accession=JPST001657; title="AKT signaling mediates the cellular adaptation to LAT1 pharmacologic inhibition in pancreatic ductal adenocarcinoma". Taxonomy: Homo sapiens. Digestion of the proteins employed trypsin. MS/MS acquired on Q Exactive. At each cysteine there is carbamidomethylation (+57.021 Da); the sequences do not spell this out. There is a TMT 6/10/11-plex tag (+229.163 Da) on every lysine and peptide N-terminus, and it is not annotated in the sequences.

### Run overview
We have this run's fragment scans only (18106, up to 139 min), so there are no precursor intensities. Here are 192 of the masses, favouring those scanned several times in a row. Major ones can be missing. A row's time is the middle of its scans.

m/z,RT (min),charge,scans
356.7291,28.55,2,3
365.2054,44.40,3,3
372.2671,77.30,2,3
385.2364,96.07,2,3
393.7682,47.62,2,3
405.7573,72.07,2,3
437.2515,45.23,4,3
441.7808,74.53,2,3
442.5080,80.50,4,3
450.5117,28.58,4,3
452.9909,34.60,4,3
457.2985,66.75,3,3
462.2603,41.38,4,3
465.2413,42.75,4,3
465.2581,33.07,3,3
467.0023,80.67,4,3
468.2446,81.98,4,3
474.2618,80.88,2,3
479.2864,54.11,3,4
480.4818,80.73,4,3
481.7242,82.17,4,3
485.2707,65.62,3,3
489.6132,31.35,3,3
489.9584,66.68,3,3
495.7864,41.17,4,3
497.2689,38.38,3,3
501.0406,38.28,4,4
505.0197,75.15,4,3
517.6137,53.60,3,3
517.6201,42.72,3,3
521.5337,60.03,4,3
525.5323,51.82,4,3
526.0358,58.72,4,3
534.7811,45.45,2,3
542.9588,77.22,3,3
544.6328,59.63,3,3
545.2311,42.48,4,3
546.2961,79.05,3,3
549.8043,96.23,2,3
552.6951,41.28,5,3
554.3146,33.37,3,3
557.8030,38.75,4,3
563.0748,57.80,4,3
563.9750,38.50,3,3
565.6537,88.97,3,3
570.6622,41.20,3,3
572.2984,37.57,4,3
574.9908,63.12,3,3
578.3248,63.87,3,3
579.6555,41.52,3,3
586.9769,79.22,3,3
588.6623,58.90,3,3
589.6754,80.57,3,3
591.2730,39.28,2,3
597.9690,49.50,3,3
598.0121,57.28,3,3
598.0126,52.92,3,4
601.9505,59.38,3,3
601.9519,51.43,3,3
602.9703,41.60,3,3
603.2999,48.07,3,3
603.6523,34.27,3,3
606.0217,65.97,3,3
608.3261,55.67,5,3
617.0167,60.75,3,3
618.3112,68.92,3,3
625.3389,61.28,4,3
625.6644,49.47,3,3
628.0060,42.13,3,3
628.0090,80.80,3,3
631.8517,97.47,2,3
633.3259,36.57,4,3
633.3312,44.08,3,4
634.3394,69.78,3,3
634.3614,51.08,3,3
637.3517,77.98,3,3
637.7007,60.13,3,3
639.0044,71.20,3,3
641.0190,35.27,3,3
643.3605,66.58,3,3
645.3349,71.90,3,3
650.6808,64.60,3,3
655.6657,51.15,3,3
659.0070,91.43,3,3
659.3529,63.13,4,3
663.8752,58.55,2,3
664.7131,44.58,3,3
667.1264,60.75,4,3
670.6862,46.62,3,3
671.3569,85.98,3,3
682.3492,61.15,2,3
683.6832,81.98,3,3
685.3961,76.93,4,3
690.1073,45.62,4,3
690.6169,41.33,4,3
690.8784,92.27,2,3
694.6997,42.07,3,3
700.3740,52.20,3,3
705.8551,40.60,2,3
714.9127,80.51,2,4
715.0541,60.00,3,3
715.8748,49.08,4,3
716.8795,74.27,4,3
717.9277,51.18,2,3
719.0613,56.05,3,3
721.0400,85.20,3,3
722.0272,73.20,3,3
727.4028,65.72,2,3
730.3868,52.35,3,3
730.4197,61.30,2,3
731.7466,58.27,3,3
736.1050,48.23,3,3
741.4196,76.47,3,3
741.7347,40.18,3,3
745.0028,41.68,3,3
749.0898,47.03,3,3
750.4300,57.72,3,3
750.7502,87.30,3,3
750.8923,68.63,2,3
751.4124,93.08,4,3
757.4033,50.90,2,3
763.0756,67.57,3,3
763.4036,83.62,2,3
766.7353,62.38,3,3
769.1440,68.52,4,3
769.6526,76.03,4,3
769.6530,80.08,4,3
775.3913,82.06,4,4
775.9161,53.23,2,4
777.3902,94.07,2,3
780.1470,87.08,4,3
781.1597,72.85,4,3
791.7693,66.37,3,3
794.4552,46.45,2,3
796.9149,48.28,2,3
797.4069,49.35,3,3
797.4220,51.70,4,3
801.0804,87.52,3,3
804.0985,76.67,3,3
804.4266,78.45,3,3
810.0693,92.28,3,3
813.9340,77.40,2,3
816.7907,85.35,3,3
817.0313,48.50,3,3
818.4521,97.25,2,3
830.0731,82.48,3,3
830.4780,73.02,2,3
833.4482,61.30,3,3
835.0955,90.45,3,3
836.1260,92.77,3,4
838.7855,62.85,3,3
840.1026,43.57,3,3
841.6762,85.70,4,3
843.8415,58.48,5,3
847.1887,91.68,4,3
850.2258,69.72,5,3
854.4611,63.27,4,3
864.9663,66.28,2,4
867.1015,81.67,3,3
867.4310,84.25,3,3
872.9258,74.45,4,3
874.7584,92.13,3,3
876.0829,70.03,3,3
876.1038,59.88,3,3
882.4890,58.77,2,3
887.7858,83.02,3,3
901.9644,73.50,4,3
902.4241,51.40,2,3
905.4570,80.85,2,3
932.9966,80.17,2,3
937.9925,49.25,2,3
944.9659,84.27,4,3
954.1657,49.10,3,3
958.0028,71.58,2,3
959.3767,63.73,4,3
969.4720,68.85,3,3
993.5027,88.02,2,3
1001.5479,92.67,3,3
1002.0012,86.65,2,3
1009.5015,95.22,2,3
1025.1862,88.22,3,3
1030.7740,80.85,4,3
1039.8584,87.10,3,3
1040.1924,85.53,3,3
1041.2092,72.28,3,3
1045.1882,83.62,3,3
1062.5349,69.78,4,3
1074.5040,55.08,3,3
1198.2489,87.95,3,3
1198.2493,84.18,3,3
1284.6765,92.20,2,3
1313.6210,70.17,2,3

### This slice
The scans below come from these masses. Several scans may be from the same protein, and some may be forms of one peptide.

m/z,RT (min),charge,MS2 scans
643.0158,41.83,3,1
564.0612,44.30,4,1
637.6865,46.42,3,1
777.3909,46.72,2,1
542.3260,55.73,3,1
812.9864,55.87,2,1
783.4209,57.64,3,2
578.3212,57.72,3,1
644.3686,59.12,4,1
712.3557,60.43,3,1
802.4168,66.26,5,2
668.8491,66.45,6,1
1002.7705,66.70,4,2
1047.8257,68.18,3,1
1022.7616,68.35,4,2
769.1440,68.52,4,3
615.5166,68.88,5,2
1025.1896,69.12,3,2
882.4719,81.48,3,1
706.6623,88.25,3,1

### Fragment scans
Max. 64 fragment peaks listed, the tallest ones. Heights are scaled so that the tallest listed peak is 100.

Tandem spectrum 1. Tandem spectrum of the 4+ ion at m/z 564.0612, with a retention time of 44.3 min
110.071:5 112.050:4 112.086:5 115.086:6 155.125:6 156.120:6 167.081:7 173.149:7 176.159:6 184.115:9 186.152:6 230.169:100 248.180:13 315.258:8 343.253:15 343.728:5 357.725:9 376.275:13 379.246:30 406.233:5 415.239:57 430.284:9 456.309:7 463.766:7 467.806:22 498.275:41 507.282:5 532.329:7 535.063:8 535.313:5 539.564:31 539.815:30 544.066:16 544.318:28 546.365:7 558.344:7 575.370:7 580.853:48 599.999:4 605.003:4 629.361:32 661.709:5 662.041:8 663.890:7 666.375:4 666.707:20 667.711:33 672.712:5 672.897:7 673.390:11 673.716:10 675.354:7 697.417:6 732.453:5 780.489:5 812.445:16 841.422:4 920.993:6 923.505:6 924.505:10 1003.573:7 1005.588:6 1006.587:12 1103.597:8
Peptide call: ISQRDPS(+79.97)PESNKK, probability 0.99
Protein: Polyhomeotic-like protein 3 (PHC3, Q8NDX5)
What each peak is: y1 376.275 | y4²⁺ 467.806 | y5²⁺ 532.329 | y6²⁺ 580.853 | b1 343.253 | b2 430.284 | b3 558.344 | b4²⁺ 357.725 | b5²⁺ 415.239 | b6²⁺ 463.766 | y8-H3PO4²⁺ 663.890 | b4-NH3 697.417 | b5-NH3 812.445 | b5-H2O²⁺ 406.233 | b7-H3PO4²⁺ 498.275 | a1 315.258 | p-H3PO4⁴⁺ 539.564 | R-NH3 immonium 112.086 | tag ion 230.169 | p-H3PO4⁴⁺+i 539.815

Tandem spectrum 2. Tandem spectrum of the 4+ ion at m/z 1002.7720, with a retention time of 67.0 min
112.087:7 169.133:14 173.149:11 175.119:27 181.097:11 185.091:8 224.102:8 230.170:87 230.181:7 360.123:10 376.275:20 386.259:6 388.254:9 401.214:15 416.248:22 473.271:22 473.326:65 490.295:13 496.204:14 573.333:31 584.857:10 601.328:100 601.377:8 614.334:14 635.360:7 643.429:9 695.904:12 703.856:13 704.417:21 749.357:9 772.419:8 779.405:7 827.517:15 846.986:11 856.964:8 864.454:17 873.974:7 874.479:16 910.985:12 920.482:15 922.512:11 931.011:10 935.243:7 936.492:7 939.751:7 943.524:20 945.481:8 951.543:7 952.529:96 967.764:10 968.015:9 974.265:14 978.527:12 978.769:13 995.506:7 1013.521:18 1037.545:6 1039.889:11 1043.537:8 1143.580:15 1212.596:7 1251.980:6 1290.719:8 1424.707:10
Peptide call: WGQPPS(+79.97)PTPVPRPPDADPNTPSPKPLEGRPER, probability 0.75 or WGQPPSPT(+79.97)PVPRPPDADPNTPSPKPLEGRPER, probability 0.15
Protein: Chromodomain-helicase-DNA-binding protein 4 (CHD4, Q14839)
What each peak is under the best match: y1 175.119 | y3 401.214 | y5 614.334 | y10²⁺ 704.417 | y13²⁺ 846.986 | y15²⁺ 952.529 | y15³⁺ 635.360 | b1 416.248 | b2 473.271 | b3 601.328 | b16²⁺ 995.506 | y8-NH3 936.492 | y10-NH3²⁺ 695.904 | y15-H2O²⁺ 943.524 | b6-H3PO4 864.454 | b15-H3PO4²⁺ 910.985 | a1 388.254 | a3 573.333 | internal-PS 185.091 | internal-PPDAD 496.204 | R-NH3 immonium 112.087 | tag ion 230.170

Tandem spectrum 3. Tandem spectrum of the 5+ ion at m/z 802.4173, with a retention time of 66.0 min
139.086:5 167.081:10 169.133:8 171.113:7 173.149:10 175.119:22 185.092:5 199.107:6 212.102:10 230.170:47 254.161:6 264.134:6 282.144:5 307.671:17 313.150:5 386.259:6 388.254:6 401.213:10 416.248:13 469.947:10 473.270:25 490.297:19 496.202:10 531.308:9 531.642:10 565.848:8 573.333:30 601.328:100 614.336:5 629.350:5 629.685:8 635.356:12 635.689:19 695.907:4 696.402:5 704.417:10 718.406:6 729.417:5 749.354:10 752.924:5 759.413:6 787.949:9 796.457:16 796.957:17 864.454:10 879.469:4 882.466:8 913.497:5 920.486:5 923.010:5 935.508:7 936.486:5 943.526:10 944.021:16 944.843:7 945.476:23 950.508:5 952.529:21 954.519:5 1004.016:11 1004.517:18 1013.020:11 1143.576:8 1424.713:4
Peptide call: WGQPPSPT(+79.97)PVPRPPDADPNTPSPKPLEGRPER, probability 0.55 or WGQPPSPTPVPRPPDADPNT(+79.97)PSPKPLEGRPER, probability 0.20 or WGQPPS(+79.97)PTPVPRPPDADPNTPSPKPLEGRPER, probability 0.05 or another sequence or form, probability 0.20
Protein: Chromodomain-helicase-DNA-binding protein 4 (CHD4, Q14839)
What each peak is under the best match: y1 175.119 | y3 401.213 | y5 614.336 | y5²⁺ 307.671 | y10²⁺ 704.417 | y10³⁺ 469.947 | y12²⁺ 796.457 | y12³⁺ 531.308 | y15²⁺ 952.529 | y15³⁺ 635.356 | b1 416.248 | b2 473.270 | b3 601.328 | b6 882.466 | y8-H2O 935.508 | y8-NH3 936.486 | y10-NH3²⁺ 695.907 | y12-NH3²⁺ 787.949 | y15-H2O²⁺ 943.526 | y15-NH3²⁺ 944.021 | b6-H2O 864.454 | b17-H3PO4²⁺ 1004.016 | a1 388.254 | a3 573.333 | internal-PS-H2O 167.081 | internal-TP-CO 171.113 | internal-PS 185.092 | internal-TP 199.107 | internal-PN 212.102 | internal-PR 254.161 | internal-PPS-H2O 264.134 | internal-PPS 282.144 | internal-PNT 313.150 | internal-PPDAD 496.202 | tag ion 230.170 | y12³⁺+i 531.642 | y15³⁺+i 635.689 | y10-NH3²⁺+i 696.402 | y12²⁺+i 796.957 | b17-H3PO4²⁺+i 1004.517

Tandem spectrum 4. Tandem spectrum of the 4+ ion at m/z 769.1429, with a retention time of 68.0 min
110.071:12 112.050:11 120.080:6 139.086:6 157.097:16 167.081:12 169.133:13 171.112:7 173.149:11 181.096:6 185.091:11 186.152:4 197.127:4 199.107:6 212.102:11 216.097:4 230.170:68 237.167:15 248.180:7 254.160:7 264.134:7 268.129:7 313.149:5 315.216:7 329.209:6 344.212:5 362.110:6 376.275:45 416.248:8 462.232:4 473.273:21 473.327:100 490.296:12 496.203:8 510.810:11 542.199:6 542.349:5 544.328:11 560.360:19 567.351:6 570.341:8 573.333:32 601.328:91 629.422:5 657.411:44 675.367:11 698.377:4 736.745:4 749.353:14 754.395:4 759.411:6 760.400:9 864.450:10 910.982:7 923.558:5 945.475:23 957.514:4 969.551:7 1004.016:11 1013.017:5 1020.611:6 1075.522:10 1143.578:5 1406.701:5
Peptide call: WGQPPS(+79.97)PTPVPRPPDADPNTPSPK, probability 0.75 or WGQPPSPT(+79.97)PVPRPPDADPNTPSPK, probability 0.25
Protein: Chromodomain-helicase-DNA-binding protein 4 (CHD4, Q14839)
What each peak is under the best match: y1 376.275 | y2 473.327 | y2²⁺ 237.167 | y3 560.360 | y4 657.411 | y4²⁺ 329.209 | y7 969.551 | y16²⁺ 957.514 | b1 416.248 | b2 473.273 | b3 601.328 | b4 698.377 | y3-H2O 542.349 | b6-H3PO4 864.450 | b15-H3PO4²⁺ 910.982 | b17-H3PO4²⁺ 1004.016 | a3 573.333 | internal-PS-CO 157.097 | internal-PS-H2O 167.081 | internal-PV-CO 169.133 | internal-PT-CO 171.112 | internal-PT-H2O 181.096 | internal-PS 185.091 | internal-PV 197.127 | internal-PT 199.107 | internal-PN 212.102 | internal-NT 216.097 | internal-PR 254.160 | internal-PNT 313.149 | internal-PPS(+79.97) 362.110 | internal-PPDAD 496.203 | tag ion 230.170

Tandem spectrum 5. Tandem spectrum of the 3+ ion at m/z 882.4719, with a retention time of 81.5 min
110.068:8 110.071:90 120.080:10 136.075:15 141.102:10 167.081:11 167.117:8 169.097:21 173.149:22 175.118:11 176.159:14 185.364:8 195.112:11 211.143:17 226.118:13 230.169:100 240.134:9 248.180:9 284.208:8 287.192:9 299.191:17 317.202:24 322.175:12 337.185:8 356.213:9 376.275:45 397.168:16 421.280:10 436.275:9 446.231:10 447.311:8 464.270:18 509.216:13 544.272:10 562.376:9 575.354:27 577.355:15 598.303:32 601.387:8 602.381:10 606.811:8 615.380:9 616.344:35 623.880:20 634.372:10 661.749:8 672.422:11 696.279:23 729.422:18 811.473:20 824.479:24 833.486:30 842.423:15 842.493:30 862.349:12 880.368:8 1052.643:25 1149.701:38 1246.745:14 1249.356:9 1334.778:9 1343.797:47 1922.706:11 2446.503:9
Peptide call: S(+79.97)PSDPSHVSVPPPPLLLPAATTR, probability 0.60 or SPS(+79.97)DPSHVSVPPPPLLLPAATTR, probability 0.35
Protein: Polyhomeotic-like protein 3 (PHC3, Q8NDX5)
What each peak is under the best match: y1 175.118 | y6 616.344 | y7 729.422 | y8 842.493 | y10 1052.643 | y11 1149.701 | y11²⁺ 575.354 | y12 1246.745 | y12²⁺ 623.880 | y13 1343.797 | b1 397.168 | b4 696.279 | b6 880.368 | b7²⁺ 509.216 | y7-H2O²⁺ 356.213 | b4-H3PO4 598.303 | b6-H2O 862.349 | internal-PA-CO 141.102 | internal-PP-CO 167.117 | internal-PA 169.097 | internal-PP 195.112 | internal-PL 211.143 | internal-PAA 240.134 | internal-PPLL 421.280 | internal-PPPPLL 615.380 | H immonium 110.071 | tag ion 230.169

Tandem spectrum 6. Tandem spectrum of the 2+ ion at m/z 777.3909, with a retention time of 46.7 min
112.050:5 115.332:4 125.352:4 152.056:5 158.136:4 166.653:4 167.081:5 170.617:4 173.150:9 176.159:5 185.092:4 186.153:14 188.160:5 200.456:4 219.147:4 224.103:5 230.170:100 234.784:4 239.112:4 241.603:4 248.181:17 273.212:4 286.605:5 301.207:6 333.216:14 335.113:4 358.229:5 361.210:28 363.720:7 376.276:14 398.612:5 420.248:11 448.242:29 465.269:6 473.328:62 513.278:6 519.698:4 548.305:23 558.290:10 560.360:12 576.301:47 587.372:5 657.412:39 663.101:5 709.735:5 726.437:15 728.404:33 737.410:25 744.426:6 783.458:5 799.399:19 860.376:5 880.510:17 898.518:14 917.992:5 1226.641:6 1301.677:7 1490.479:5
Peptide call: MSQPGS(+79.97)PSPK, probability 0.99
Protein: Chromodomain-helicase-DNA-binding protein 4 (CHD4, Q14839)
What each peak is: y1 376.276 | y2 473.328 | y3 560.360 | y4 657.412 | b1 361.210 | b2 448.242 | b3 576.301 | y5-H3PO4 726.437 | y5-H3PO4²⁺ 363.720 | y6-H3PO4 783.458 | y7-H3PO4 880.510 | b3-H2O 558.290 | b6-H3PO4 799.399 | a1 333.216 | a2 420.248 | a3 548.305 | p-H3PO4²⁺ 728.404 | internal-PS-H2O 167.081 | internal-PS 185.092 | tag ion 230.170

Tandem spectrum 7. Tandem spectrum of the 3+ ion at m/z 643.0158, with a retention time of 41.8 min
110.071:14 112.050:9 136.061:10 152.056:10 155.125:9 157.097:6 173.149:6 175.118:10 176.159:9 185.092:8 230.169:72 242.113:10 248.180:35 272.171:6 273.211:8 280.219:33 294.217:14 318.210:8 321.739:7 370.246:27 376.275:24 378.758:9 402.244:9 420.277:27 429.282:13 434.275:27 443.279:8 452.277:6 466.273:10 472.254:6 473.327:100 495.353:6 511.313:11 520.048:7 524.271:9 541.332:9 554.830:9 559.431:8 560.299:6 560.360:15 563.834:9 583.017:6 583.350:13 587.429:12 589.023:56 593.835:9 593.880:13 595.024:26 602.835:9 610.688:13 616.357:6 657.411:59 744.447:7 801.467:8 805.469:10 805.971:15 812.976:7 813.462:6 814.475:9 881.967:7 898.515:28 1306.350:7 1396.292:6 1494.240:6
Relative to scan 6, this peptide measures about 373.26 Da heavier. Recurring here: that scan's y1, y2, y3 and y4.
Peptide call: KM(+15.99)S(+79.97)QPGSPSPK, probability 0.99
Protein: Chromodomain-helicase-DNA-binding protein 4 (CHD4, Q14839)
What each peak is: y1 376.275 | y2 473.327 | y3 560.360 | y4 657.411 | y5 744.447 | y6 801.467 | y7 898.515 | b1 587.429 | b1²⁺ 294.217 | y3-NH3²⁺ 272.171 | b3-H3PO4²⁺ 402.244 | b4-H3PO4²⁺ 466.273 | a1 559.431 | internal-PGS 242.113 | tag ion 230.169

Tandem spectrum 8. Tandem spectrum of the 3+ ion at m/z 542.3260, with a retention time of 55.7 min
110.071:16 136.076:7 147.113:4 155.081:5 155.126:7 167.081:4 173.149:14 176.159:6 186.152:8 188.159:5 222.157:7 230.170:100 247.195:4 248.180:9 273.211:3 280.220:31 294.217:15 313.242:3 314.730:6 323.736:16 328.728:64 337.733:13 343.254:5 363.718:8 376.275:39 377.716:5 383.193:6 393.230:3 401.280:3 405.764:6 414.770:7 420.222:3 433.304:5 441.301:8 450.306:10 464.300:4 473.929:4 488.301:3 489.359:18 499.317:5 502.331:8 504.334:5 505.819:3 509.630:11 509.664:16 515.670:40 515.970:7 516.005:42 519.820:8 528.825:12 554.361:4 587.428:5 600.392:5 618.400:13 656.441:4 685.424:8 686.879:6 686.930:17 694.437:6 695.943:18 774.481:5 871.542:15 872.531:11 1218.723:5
Peptide call: KS(+79.97)PGVEIK, probability 0.99
Protein: BTB/POZ domain-containing protein KCTD3 (KCTD3, Q9Y597)
What each peak is: y1 376.275 | y2 489.359 | y3 618.400 | y6 871.542 | b1 587.428 | b1²⁺ 294.217 | b2²⁺ 377.716 | y3-H2O 600.392 | b2-H3PO4 656.441 | b2-H3PO4²⁺ 328.728 | b4-H3PO4²⁺ 405.764 | b6-H3PO4²⁺ 519.820 | p-H3PO4³⁺ 509.664 | internal-PGVE 383.193 | tag ion 230.170

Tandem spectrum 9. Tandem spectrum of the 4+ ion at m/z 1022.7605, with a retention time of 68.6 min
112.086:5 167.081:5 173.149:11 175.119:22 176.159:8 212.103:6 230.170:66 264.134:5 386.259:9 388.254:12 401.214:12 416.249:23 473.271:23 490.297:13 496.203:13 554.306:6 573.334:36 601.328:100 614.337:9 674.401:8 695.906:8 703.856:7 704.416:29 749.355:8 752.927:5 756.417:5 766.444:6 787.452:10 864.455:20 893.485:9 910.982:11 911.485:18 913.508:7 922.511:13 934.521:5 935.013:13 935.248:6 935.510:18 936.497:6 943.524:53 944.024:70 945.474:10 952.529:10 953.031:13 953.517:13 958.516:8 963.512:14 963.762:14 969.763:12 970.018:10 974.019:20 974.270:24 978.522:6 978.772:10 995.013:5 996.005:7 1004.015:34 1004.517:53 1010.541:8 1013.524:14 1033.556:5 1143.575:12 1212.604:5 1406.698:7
Peptide call: WGQPPS(+79.97)PTPVPRPPDADPNTPS(+79.97)PKPLEGRPER, probability 0.70 or WGQPPSPT(+79.97)PVPRPPDADPNTPS(+79.97)PKPLEGRPER, probability 0.15 or another sequence or form, probability 0.15
Protein: Chromodomain-helicase-DNA-binding protein 4 (CHD4, Q14839)
What each peak is under the best match: y1 175.119 | y3 401.214 | y5 614.337 | y8 953.517 | y10²⁺ 704.416 | b1 416.249 | b2 473.271 | b3 601.328 | y8-H2O 935.510 | y8-NH3 936.497 | y10-NH3²⁺ 695.906 | y12-H3PO4²⁺ 787.452 | y15-H3PO4²⁺ 943.524 | b6-H3PO4 864.455 | b12-H3PO4²⁺ 756.417 | b15-H3PO4²⁺ 910.982 | b17-H3PO4²⁺ 1004.015 | a1 388.254 | a3 573.334 | internal-PN 212.103 | internal-PPDAD 496.203 | R-NH3 immonium 112.086 | tag ion 230.170 | b15-H3PO4²⁺+i 911.485 | y15-H3PO4²⁺+i 944.024 | b17-H3PO4²⁺+i 1004.517

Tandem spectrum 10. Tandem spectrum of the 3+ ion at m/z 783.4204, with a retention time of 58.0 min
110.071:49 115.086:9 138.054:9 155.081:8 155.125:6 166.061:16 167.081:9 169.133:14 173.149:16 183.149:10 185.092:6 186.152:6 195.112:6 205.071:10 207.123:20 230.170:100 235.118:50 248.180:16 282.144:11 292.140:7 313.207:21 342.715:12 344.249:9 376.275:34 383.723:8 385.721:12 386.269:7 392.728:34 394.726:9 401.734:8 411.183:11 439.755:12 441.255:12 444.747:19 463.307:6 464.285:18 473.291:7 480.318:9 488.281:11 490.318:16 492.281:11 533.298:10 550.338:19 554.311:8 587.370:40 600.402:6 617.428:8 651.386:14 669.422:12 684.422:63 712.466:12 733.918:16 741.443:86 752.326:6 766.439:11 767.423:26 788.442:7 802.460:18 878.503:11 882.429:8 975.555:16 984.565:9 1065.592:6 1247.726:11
Peptide call: RTLS(+79.97)DPPSPLPHGPPNK, probability 0.95
Protein: Arf-GAP with SH3 domain, ANK repeat and PH domain-containing protein 1 (ASAP1, Q9ULH1)
What each peak is: y1 376.275 | y2 490.318 | y3 587.370 | y4 684.422 | y4²⁺ 342.715 | y5 741.443 | y6 878.503 | y6²⁺ 439.755 | y7 975.555 | y7²⁺ 488.281 | y12²⁺ 733.918 | b1 386.269 | b3 600.402 | b5 882.429 | y2-NH3 473.291 | b4-H3PO4 669.422 | b5-H3PO4²⁺ 392.728 | b6-H3PO4²⁺ 441.255 | b8-H3PO4 1065.592 | b8-H3PO4²⁺ 533.298 | internal-GP 155.081 | internal-PS-H2O 167.081 | internal-PS 185.092 | internal-PP 195.112 | internal-PH-CO 207.123 | internal-PH 235.118 | internal-PPS 282.144 | internal-PHG 292.140 | internal-PPSPL 492.281 | H immonium 110.071 | tag ion 230.170

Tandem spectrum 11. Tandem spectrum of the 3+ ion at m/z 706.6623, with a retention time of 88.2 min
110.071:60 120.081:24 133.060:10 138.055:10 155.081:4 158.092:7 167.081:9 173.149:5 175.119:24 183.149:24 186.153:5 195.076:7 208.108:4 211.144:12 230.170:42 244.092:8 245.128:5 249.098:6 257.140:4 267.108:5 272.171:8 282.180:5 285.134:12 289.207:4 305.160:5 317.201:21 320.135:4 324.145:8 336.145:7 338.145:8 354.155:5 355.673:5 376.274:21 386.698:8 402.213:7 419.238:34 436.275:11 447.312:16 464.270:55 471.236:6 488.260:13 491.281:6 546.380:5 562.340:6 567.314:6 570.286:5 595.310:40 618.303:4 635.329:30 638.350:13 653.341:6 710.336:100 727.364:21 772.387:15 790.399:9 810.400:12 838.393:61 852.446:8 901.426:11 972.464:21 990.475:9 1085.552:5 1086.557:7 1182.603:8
Peptide call: SFMDQPLAEHFS(+79.97)PFR, probability 0.99
Protein: S-phase kinase-associated protein 2 (SKP2, Q13309)
What each peak is: y1 175.119 | y3 419.238 | b1 317.201 | b2 464.270 | b3 595.310 | b4 710.336 | b5 838.393 | y1-NH3 158.092 | y2-NH3 305.160 | y3-NH3 402.213 | y4-H3PO4 488.260 | y5-H3PO4 635.329 | y6-H3PO4 772.387 | y6-H3PO4²⁺ 386.698 | y7-H3PO4 901.426 | y8-H3PO4 972.464 | y9-H3PO4 1085.552 | y10-H3PO4 1182.603 | a1 289.207 | a2 436.275 | a3 567.314 | a5 810.400 | internal-PL-CO 183.149 | internal-PL 211.144 | internal-DQ 244.092 | internal-PF 245.128 | internal-EH-H2O 249.098 | internal-HF-CO 257.140 | internal-EH 267.108 | internal-PLA 282.180 | internal-HF 285.134 | internal-AEH-H2O 320.135 | internal-AEH 338.145 | H immonium 110.071 | F immonium 120.081 | tag ion 230.170

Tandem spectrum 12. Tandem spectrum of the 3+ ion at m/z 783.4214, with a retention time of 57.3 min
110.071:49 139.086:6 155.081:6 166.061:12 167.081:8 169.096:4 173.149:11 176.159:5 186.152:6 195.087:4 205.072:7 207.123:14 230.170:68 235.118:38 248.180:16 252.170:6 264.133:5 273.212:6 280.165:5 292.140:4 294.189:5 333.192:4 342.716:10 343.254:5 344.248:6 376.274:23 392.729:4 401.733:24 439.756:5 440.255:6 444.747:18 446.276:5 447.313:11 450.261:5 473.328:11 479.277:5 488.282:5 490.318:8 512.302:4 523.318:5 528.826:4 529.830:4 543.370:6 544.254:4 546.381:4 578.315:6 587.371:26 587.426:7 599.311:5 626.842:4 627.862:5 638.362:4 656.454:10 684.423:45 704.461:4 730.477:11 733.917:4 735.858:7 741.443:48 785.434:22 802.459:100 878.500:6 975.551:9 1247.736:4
The same precursor as scan 10. A modification may sit on another residue here, which would move the fragments between the two sites. The peaks in common include scan 10's y3, y4, y4²⁺, y5, y6, y6²⁺, y7 and y7²⁺.
Peptide call: RTLSDPPS(+79.97)PLPHGPPNK, probability 0.99
Protein: Arf-GAP with SH3 domain, ANK repeat and PH domain-containing protein 1 (ASAP1, Q9ULH1)
What each peak is: y1 376.274 | y2 490.318 | y3 587.371 | y3²⁺ 294.189 | y4 684.423 | y4²⁺ 342.716 | y5 741.443 | y6 878.500 | y6²⁺ 439.756 | y7 975.551 | y7²⁺ 488.282 | b5 802.459 | b5²⁺ 401.733 | b6²⁺ 450.261 | y10-H3PO4²⁺ 627.862 | b5-NH3 785.434 | b5-H2O²⁺ 392.729 | b10-H3PO4²⁺ 638.362 | internal-GP 155.081 | internal-HG 195.087 | internal-PH-CO 207.123 | internal-PH 235.118 | internal-PHG 292.140 | H immonium 110.071 | tag ion 230.170

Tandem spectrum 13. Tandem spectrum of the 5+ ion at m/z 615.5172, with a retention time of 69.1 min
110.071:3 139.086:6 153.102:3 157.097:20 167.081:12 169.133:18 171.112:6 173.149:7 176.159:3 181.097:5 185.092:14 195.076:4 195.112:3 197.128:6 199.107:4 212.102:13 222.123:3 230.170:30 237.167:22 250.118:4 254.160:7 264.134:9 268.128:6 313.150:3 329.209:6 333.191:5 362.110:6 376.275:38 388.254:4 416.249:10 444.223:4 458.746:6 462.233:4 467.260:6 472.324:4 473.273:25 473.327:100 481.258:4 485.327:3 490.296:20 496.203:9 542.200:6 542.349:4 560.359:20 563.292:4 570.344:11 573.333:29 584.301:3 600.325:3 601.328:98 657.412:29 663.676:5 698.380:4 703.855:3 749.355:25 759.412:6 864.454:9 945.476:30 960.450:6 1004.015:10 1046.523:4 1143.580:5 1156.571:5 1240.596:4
Peptide call: WGQPPS(+79.97)PTPVPRPPDADPNTPSPK, probability 0.80 or WGQPPSPT(+79.97)PVPRPPDADPNTPSPK, probability 0.10
Protein: Chromodomain-helicase-DNA-binding protein 4 (CHD4, Q14839)
What each peak is under the best match: y1 376.275 | y2 473.327 | y2²⁺ 237.167 | y3 560.359 | y4 657.412 | y4²⁺ 329.209 | b1 416.249 | b2 473.273 | b3 601.328 | b4 698.380 | y3-H2O 542.349 | b3-NH3 584.301 | b6-H3PO4 864.454 | b17-H3PO4²⁺ 1004.015 | a1 388.254 | a3 573.333 | internal-PS-CO 157.097 | internal-PS-H2O 167.081 | internal-PV-CO 169.133 | internal-PT-CO 171.112 | internal-PT-H2O 181.097 | internal-PS 185.092 | internal-PP 195.112 | internal-PV 197.128 | internal-PT 199.107 | internal-PN 212.102 | internal-PR 254.160 | internal-PNT 313.150 | internal-PPS(+79.97) 362.110 | internal-PPDAD 496.203 | internal-PRPPD 563.292 | tag ion 230.170

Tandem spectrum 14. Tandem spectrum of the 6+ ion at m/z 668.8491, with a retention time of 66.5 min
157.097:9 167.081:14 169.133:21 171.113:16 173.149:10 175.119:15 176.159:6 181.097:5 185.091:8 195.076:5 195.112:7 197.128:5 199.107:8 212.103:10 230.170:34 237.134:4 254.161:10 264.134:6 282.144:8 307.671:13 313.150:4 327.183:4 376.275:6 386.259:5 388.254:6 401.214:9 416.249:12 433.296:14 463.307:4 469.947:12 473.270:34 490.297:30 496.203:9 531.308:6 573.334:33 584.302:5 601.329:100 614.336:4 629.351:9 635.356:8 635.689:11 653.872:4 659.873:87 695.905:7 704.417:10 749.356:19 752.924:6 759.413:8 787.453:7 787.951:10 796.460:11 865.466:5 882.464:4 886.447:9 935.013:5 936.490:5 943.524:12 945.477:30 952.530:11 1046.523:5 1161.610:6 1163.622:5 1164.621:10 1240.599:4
Peptide call: WGQPPSPTPVPRPPDADPNTPS(+79.97)PKPLEGRPER, probability 0.40 or WGQPPSPTPVPRPPDADPNT(+79.97)PSPKPLEGRPER, probability 0.25 or WGQPPSPT(+79.97)PVPRPPDADPNTPSPKPLEGRPER, probability 0.25 or another sequence or form, probability 0.10
Protein: Chromodomain-helicase-DNA-binding protein 4 (CHD4, Q14839)
What each peak is under the best match: y1 175.119 | y3 401.214 | y5 614.336 | y5²⁺ 307.671 | y10²⁺ 704.417 | y10³⁺ 469.947 | b1 416.249 | b2 473.270 | b3 601.329 | b6 882.464 | y8-NH3 936.490 | y10-NH3²⁺ 695.905 | y12-H3PO4²⁺ 787.453 | y15-H3PO4²⁺ 943.524 | b3-NH3 584.302 | a1 388.254 | a3 573.334 | internal-PPS-H2O 264.134 | internal-PPS 282.144 | internal-PNT 313.150 | internal-PPDAD 496.203 | tag ion 230.170 | y12-H3PO4²⁺+i 787.951

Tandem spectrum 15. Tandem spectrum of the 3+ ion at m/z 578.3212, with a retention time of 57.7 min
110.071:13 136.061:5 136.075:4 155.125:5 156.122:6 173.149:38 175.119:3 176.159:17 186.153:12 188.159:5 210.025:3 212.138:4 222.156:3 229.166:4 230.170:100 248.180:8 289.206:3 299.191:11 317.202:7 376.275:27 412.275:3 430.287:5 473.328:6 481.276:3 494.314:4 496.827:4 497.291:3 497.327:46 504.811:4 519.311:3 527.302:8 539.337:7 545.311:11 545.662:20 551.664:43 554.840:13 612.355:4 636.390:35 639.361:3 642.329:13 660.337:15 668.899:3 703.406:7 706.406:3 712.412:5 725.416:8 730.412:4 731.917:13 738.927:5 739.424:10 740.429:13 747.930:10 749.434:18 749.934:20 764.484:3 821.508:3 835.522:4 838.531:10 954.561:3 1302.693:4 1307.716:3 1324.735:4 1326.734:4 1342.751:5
Peptide call: S(+79.97)LDDKPYK, probability 0.99
Protein: Zinc finger protein 22 (ZNF22, P17026)
What each peak is: y1 376.275 | y2 539.337 | y3 636.390 | y4²⁺ 497.327 | y5²⁺ 554.840 | y6²⁺ 612.355 | y7²⁺ 668.899 | b2-H3PO4 412.275 | b3-H3PO4 527.302 | b4-H3PO4 642.329 | p-H3PO4³⁺ 545.662 | Y immonium 136.075 | tag ion 230.170

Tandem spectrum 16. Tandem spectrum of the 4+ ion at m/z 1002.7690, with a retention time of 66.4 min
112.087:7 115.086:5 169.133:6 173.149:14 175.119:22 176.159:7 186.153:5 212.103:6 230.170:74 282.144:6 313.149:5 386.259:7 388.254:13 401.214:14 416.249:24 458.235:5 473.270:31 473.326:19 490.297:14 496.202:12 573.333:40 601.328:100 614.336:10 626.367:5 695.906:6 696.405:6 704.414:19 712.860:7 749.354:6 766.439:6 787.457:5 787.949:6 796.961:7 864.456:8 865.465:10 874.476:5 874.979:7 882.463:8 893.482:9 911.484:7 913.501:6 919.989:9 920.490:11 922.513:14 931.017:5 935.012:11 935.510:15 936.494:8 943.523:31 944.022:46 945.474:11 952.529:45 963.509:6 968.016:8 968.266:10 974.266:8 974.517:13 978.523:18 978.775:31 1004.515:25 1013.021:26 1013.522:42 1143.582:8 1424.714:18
Peptide call: WGQPPSPTPVPRPPDADPNTPS(+79.97)PKPLEGRPER, probability 0.80 or WGQPPSPTPVPRPPDADPNT(+79.97)PSPKPLEGRPER, probability 0.05
Protein: Chromodomain-helicase-DNA-binding protein 4 (CHD4, Q14839)
What each peak is under the best match: y1 175.119 | y3 401.214 | y5 614.336 | y10²⁺ 704.414 | b1 416.249 | b2 473.270 | b3 601.328 | b6 882.463 | b15²⁺ 919.989 | b17²⁺ 1013.021 | y8-H2O 935.510 | y8-NH3 936.494 | y10-NH3²⁺ 695.906 | y12-H3PO4²⁺ 787.457 | y15-H3PO4²⁺ 943.523 | b6-H2O 864.456 | b15-NH3²⁺ 911.484 | b17-NH3²⁺ 1004.515 | a1 388.254 | a3 573.333 | internal-PN 212.103 | internal-PPS 282.144 | internal-PNT 313.149 | internal-PPDAD 496.202 | R-NH3 immonium 112.087 | tag ion 230.170 | y10-NH3²⁺+i 696.405 | b15²⁺+i 920.490 | y15-H3PO4²⁺+i 944.022 | b17²⁺+i 1013.522

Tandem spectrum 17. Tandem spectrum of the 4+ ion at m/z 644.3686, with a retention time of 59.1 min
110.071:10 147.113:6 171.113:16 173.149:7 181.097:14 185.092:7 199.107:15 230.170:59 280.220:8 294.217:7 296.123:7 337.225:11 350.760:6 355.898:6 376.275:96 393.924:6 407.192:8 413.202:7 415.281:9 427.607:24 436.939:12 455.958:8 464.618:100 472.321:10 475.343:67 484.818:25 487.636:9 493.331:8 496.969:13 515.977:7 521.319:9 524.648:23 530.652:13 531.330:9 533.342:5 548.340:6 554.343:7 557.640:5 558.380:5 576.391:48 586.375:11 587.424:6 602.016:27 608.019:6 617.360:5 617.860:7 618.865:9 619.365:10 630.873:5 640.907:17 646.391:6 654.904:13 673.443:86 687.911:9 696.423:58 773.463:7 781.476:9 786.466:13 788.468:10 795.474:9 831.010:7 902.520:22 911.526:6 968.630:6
Peptide call: KLERPPET(+79.97)PTVDPTVK, probability 0.98
Protein: Chromodomain-helicase-DNA-binding protein 4 (CHD4, Q14839)
What each peak is: y1 376.275 | y2 475.343 | y3 576.391 | y4 673.443 | y4²⁺ 337.225 | y5 788.468 | b1 587.424 | b1²⁺ 294.217 | b2²⁺ 350.760 | b3²⁺ 415.281 | b4²⁺ 493.331 | b6³⁺ 393.924 | b7²⁺ 654.904 | b7³⁺ 436.939 | y3-H2O 558.380 | b4-NH3 968.630 | b4-NH3²⁺ 484.818 | b5-NH3²⁺ 533.342 | b7-NH3²⁺ 646.391 | b8-H3PO4²⁺ 696.423 | b10-H3PO4²⁺ 795.474 | b12-H3PO4²⁺ 902.520 | internal-PT-CO 171.113 | internal-PT-H2O 181.097 | internal-PT 199.107 | internal-PTVD 413.202 | tag ion 230.170

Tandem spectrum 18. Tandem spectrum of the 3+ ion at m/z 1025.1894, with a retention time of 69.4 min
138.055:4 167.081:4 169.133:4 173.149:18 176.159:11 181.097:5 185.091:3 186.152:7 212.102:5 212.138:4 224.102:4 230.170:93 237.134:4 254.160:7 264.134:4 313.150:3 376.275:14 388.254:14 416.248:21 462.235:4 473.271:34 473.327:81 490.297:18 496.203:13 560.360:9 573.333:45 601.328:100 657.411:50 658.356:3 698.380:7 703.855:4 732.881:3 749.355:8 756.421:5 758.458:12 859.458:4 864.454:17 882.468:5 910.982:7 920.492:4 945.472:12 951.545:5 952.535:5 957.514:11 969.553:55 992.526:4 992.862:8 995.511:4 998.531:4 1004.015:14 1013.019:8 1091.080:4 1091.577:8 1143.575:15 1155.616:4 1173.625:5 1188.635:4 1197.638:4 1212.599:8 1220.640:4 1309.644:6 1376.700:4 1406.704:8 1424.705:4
Peptide call: WGQPPSPT(+79.97)PVPRPPDADPNTPSPK, probability 0.85 or WGQPPS(+79.97)PTPVPRPPDADPNTPSPK, probability 0.10
Protein: Chromodomain-helicase-DNA-binding protein 4 (CHD4, Q14839)
What each peak is under the best match: y1 376.275 | y2 473.327 | y3 560.360 | y4 657.411 | y5 758.458 | y7 969.553 | y9 1155.616 | y12²⁺ 732.881 | y14²⁺ 859.458 | y16²⁺ 957.514 | b1 416.248 | b2 473.271 | b3 601.328 | b4 698.380 | b6 882.468 | y7-H2O 951.545 | y7-NH3 952.535 | y19-H3PO4²⁺ 1091.080 | b6-H2O 864.454 | b12-H3PO4²⁺ 756.421 | b15-H3PO4²⁺ 910.982 | b17-H3PO4²⁺ 1004.015 | a1 388.254 | a3 573.333 | p-H3PO4³⁺ 992.526 | internal-PS-H2O 167.081 | internal-PS 185.091 | internal-PN 212.102 | internal-PR 254.160 | internal-PNT 313.150 | internal-PPDAD 496.203 | tag ion 230.170 | p-H3PO4³⁺+i 992.862 | y19-H3PO4²⁺+i 1091.577

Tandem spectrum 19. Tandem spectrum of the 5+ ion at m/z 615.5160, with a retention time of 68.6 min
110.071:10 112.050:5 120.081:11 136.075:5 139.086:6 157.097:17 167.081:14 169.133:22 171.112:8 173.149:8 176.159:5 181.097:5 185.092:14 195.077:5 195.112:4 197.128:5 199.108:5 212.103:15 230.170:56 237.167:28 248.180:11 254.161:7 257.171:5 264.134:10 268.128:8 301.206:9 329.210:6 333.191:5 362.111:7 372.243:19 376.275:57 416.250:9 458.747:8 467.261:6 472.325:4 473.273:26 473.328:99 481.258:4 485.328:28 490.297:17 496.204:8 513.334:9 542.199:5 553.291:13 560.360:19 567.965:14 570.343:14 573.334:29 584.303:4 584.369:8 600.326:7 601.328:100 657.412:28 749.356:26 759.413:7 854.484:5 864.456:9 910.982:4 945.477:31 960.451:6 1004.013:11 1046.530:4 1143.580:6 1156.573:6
Same neutral mass as scan 18, in a different charge state. A modification may sit on another residue here, which would move the fragments between the two sites. Shared peaks include that scan's b1, b2, b3, y1, y2, y3 and y4.
Peptide call: WGQPPS(+79.97)PTPVPRPPDADPNTPSPK, probability 0.80 or WGQPPSPT(+79.97)PVPRPPDADPNTPSPK, probability 0.10
Protein: Chromodomain-helicase-DNA-binding protein 4 (CHD4, Q14839)
What each peak is under the best match: y1 376.275 | y2 473.328 | y2²⁺ 237.167 | y3 560.360 | y4 657.412 | y4²⁺ 329.210 | b1 416.250 | b2 473.273 | b3 601.328 | b3-NH3 584.303 | b6-H3PO4 864.456 | b15-H3PO4²⁺ 910.982 | b17-H3PO4²⁺ 1004.013 | a3 573.334 | internal-PS-CO 157.097 | internal-PS-H2O 167.081 | internal-PV-CO 169.133 | internal-PT-CO 171.112 | internal-PT-H2O 181.097 | internal-PS 185.092 | internal-PP 195.112 | internal-PV 197.128 | internal-PT 199.108 | internal-PN 212.103 | internal-PR 254.161 | internal-PPS(+79.97) 362.111 | internal-PPDAD 496.204 | tag ion 230.170

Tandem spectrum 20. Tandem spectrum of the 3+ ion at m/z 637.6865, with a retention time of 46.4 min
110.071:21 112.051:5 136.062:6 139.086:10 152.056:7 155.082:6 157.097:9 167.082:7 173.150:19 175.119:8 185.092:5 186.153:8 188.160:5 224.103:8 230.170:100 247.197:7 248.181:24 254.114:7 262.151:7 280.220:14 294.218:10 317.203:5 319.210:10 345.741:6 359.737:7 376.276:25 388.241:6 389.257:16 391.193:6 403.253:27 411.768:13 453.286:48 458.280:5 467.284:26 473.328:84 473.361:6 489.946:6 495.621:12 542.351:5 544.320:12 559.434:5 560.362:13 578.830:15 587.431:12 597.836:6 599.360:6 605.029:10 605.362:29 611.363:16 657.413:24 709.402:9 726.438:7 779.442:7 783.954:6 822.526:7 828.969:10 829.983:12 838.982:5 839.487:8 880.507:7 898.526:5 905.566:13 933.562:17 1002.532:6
Compared with scan 7, this peptide measures about 15.99 Da lighter. Shared peaks include scan 7's b1, b1²⁺, y1, y2, y3 and y4.
Peptide call: KMSQPGS(+79.97)PSPK, probability 0.99
Protein: Chromodomain-helicase-DNA-binding protein 4 (CHD4, Q14839)
What each peak is: y1 376.276 | y2 473.328 | y3 560.362 | y4 657.413 | b1 587.431 | b1²⁺ 294.218 | b2²⁺ 359.737 | b3²⁺ 403.253 | b4 933.562 | b4²⁺ 467.284 | b6²⁺ 544.320 | y3-H2O 542.351 | y5-H3PO4 726.438 | y7-H3PO4 880.507 | b4-H2O²⁺ 458.280 | b7-H3PO4²⁺ 578.830 | a1 559.434 | a4 905.566 | p-H3PO4³⁺ 605.029 | tag ion 230.170

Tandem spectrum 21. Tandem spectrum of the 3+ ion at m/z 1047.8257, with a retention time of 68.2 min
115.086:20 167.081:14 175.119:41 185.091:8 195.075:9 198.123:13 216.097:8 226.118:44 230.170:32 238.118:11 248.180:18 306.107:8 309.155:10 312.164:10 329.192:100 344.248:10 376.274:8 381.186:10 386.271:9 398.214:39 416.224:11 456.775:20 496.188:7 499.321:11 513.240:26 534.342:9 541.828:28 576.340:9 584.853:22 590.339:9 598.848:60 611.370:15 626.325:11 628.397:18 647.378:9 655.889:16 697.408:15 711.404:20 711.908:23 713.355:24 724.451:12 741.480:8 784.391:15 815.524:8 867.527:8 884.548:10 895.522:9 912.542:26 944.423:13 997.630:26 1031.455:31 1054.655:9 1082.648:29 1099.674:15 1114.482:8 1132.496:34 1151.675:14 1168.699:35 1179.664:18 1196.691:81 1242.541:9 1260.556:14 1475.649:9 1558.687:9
Peptide call: RLELGNLGNPQM(+15.99)SQQTSCASLDS(+79.97)PGR, probability 0.99
Protein: Origin recognition complex subunit 1 (ORC1, Q13415)
What each peak is: y1 175.119 | y3 329.192 | y4 496.188 | b1 386.271 | b3 628.397 | b4 741.480 | b6 912.542 | b6²⁺ 456.775 | b8 1082.648 | b8²⁺ 541.828 | b9 1196.691 | b9²⁺ 598.848 | b10²⁺ 647.378 | b11²⁺ 711.404 | y3-NH3 312.164 | y4-H3PO4 398.214 | y5-H3PO4 513.240 | y6-H3PO4 626.325 | y7-H3PO4 713.355 | y8-H3PO4 784.391 | y9-H3PO4 944.423 | y10-H3PO4 1031.455 | y11-H3PO4 1132.496 | y12-H3PO4 1260.556 | y14-H3PO4 1475.649 | b3-NH3 611.370 | b4-NH3 724.451 | b6-NH3 895.522 | b9-NH3 1179.664 | b9-NH3²⁺ 590.339 | a6 884.548 | a8 1054.655 | a9 1168.699 | internal-PQ-CO 198.123 | internal-SQ 216.097 | internal-PQ 226.118 | tag ion 230.170 | b11²⁺+i 711.908

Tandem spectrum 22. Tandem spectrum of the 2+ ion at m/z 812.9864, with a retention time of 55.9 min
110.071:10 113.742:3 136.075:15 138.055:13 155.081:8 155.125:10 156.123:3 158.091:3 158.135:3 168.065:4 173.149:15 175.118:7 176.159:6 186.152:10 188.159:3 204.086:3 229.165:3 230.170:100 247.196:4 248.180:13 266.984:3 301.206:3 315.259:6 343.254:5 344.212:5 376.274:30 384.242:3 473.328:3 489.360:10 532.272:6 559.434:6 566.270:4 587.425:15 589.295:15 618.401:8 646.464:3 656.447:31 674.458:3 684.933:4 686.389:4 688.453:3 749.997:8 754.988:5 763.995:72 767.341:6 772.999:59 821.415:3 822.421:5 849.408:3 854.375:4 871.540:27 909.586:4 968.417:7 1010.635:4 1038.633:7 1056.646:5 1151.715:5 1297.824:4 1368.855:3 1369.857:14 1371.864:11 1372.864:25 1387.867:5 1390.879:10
Same neutral mass as scan 8, in a different charge state and at about the same time. Shared peaks include scan 8's b1, y1, y2, y3 and y6.
Peptide call: KS(+79.97)PGVEIK, probability 0.99
Protein: BTB/POZ domain-containing protein KCTD3 (KCTD3, Q9Y597)
What each peak is: y1 376.274 | y2 489.360 | y3 618.401 | y6 871.540 | b1 587.425 | b2-H3PO4 656.447 | b5-H3PO4 909.586 | b6-H3PO4 1038.633 | b7-H3PO4 1151.715 | a1 559.434 | p-H3PO4²⁺ 763.995 | tag ion 230.170

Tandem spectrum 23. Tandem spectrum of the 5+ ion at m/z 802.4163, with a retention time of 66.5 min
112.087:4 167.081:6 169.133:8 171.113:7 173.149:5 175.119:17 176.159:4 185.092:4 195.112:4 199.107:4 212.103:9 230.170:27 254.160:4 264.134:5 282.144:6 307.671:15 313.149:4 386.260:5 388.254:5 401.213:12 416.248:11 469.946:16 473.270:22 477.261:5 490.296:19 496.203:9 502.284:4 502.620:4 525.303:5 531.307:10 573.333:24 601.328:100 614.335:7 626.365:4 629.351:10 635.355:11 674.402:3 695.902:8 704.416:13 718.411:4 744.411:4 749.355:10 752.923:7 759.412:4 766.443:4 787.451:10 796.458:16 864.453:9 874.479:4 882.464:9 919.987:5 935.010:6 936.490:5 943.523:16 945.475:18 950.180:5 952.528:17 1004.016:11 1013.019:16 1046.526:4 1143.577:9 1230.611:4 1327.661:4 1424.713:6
Peptide call: WGQPPSPTPVPRPPDADPNTPS(+79.97)PKPLEGRPER, probability 0.45 or WGQPPSPTPVPRPPDADPNT(+79.97)PSPKPLEGRPER, probability 0.40 or another sequence or form, probability 0.15
Protein: Chromodomain-helicase-DNA-binding protein 4 (CHD4, Q14839)
What each peak is under the best match: y1 175.119 | y3 401.213 | y5 614.335 | y5²⁺ 307.671 | y8²⁺ 477.261 | y10²⁺ 704.416 | y10³⁺ 469.946 | b1 416.248 | b2 473.270 | b3 601.328 | b6 882.464 | b15²⁺ 919.987 | b17²⁺ 1013.019 | y8-NH3 936.490 | y10-NH3²⁺ 695.902 | y12-H3PO4²⁺ 787.451 | y15-H3PO4²⁺ 943.523 | b6-H2O 864.453 | b17-H2O²⁺ 1004.016 | a1 388.254 | a3 573.333 | internal-PS-H2O 167.081 | internal-PT-CO 171.113 | internal-PS 185.092 | internal-PP 195.112 | internal-PT 199.107 | internal-PN 212.103 | internal-PR 254.160 | internal-PPS-H2O 264.134 | internal-PPS 282.144 | internal-PNT 313.149 | internal-PPDAD 496.203 | R-NH3 immonium 112.087 | tag ion 230.170

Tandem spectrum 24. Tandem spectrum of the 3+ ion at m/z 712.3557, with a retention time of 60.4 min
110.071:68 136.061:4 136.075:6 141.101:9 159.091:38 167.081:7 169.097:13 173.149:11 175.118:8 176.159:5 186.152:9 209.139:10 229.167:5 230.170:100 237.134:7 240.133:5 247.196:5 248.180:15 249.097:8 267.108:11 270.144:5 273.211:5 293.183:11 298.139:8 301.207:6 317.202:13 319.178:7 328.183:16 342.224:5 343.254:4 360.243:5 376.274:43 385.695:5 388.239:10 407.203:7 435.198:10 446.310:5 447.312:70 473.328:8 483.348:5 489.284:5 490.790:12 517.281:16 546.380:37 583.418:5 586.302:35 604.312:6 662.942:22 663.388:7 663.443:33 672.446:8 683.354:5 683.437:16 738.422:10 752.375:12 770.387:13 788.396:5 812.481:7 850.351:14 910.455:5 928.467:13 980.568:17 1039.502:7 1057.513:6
Peptide call: SAESPSWT(+79.97)PAEHVAK, probability 0.55 or SAES(+79.97)PSWTPAEHVAK, probability 0.30 or SAESPS(+79.97)WTPAEHVAK, probability 0.10
Protein: Origin recognition complex subunit 1 (ORC1, Q13415)
What each peak is under the best match: y1 376.274 | y2 447.312 | y3 546.380 | y4 683.437 | y4²⁺ 342.224 | y5 812.481 | y7 980.568 | y7²⁺ 490.790 | b1 317.202 | b2 388.239 | b3 517.281 | b4 604.312 | b6 788.396 | b4-H2O 586.302 | b5-H2O 683.354 | b6-H2O 770.387 | b8-H3PO4 1057.513 | a2 360.243 | a3 489.284 | internal-PA-CO 141.101 | internal-PA 169.097 | internal-HV-CO 209.139 | internal-HV 237.134 | internal-EH-H2O 249.097 | internal-EH 267.108 | internal-PAE 298.139 | internal-PAEH 435.198 | H immonium 110.071 | W immonium 159.091 | tag ion 230.170

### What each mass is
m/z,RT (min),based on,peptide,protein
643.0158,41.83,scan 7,KM(+15.99)S(+79.97)QPGSPSPK,CHD4
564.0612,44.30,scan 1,ISQRDPS(+79.97)PESNKK,PHC3
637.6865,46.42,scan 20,KMSQPGS(+79.97)PSPK,CHD4
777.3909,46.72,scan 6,MSQPGS(+79.97)PSPK,CHD4
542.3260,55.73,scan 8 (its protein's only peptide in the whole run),KS(+79.97)PGVEIK,KCTD3 (rests on one peptide)
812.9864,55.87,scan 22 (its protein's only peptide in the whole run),KS(+79.97)PGVEIK,KCTD3 (rests on one peptide)
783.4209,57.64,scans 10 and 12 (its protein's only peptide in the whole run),RTLSDPPS(+79.97)PLPHGPPNK,ASAP1 (rests on one peptide)
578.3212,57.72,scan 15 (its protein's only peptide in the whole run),S(+79.97)LDDKPYK,ZNF22 (rests on one peptide)
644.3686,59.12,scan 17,KLERPPET(+79.97)PTVDPTVK,CHD4
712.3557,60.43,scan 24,SAESPSWT(+79.97)PAEHVAK (site uncertain),ORC1
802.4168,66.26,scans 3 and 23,WGQPPSPT(+79.97)PVPRPPDADPNTPSPKPLEGRPER (site uncertain),CHD4
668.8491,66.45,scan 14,WGQPPSPTPVPRPPDADPNTPS(+79.97)PKPLEGRPER (site uncertain),CHD4
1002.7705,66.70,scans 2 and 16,WGQPPSPTPVPRPPDADPNTPS(+79.97)PKPLEGRPER (site uncertain),CHD4
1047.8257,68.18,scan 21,RLELGNLGNPQM(+15.99)SQQTSCASLDS(+79.97)PGR,ORC1
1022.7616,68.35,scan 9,WGQPPS(+79.97)PTPVPRPPDADPNTPS(+79.97)PKPLEGRPER (site uncertain),CHD4
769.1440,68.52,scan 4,WGQPPS(+79.97)PTPVPRPPDADPNTPSPK (site uncertain),CHD4
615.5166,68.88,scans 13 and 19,WGQPPS(+79.97)PTPVPRPPDADPNTPSPK (site uncertain),CHD4
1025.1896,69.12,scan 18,WGQPPSPT(+79.97)PVPRPPDADPNTPSPK (site uncertain),CHD4
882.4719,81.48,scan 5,S(+79.97)PSDPSHVSVPPPPLLLPAATTR (site uncertain),PHC3
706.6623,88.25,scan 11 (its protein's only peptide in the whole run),SFMDQPLAEHFS(+79.97)PFR,SKP2 (rests on one peptide)

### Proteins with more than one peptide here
- Scans 1 and 5: 2 peptides of Polyhomeotic-like protein 3 (PHC3, Q8NDX5). These scans cover residues 257-269 and 653-675 of its 983 residues.
- Scans 2, 3, 4, 6, 7, 9, 13, 14, 16, 17, 18, 19, 20 and 23: 5 peptides of Chromodomain-helicase-DNA-binding protein 4 (CHD4, Q14839). These scans cover residues 510-541, 696-711 and 1529-1539 of its 1912 residues.
- Scans 21 and 24: 2 peptides of Origin recognition complex subunit 1 (ORC1, Q13415). These scans cover residues 196-210 and 236-261 of its 861 residues.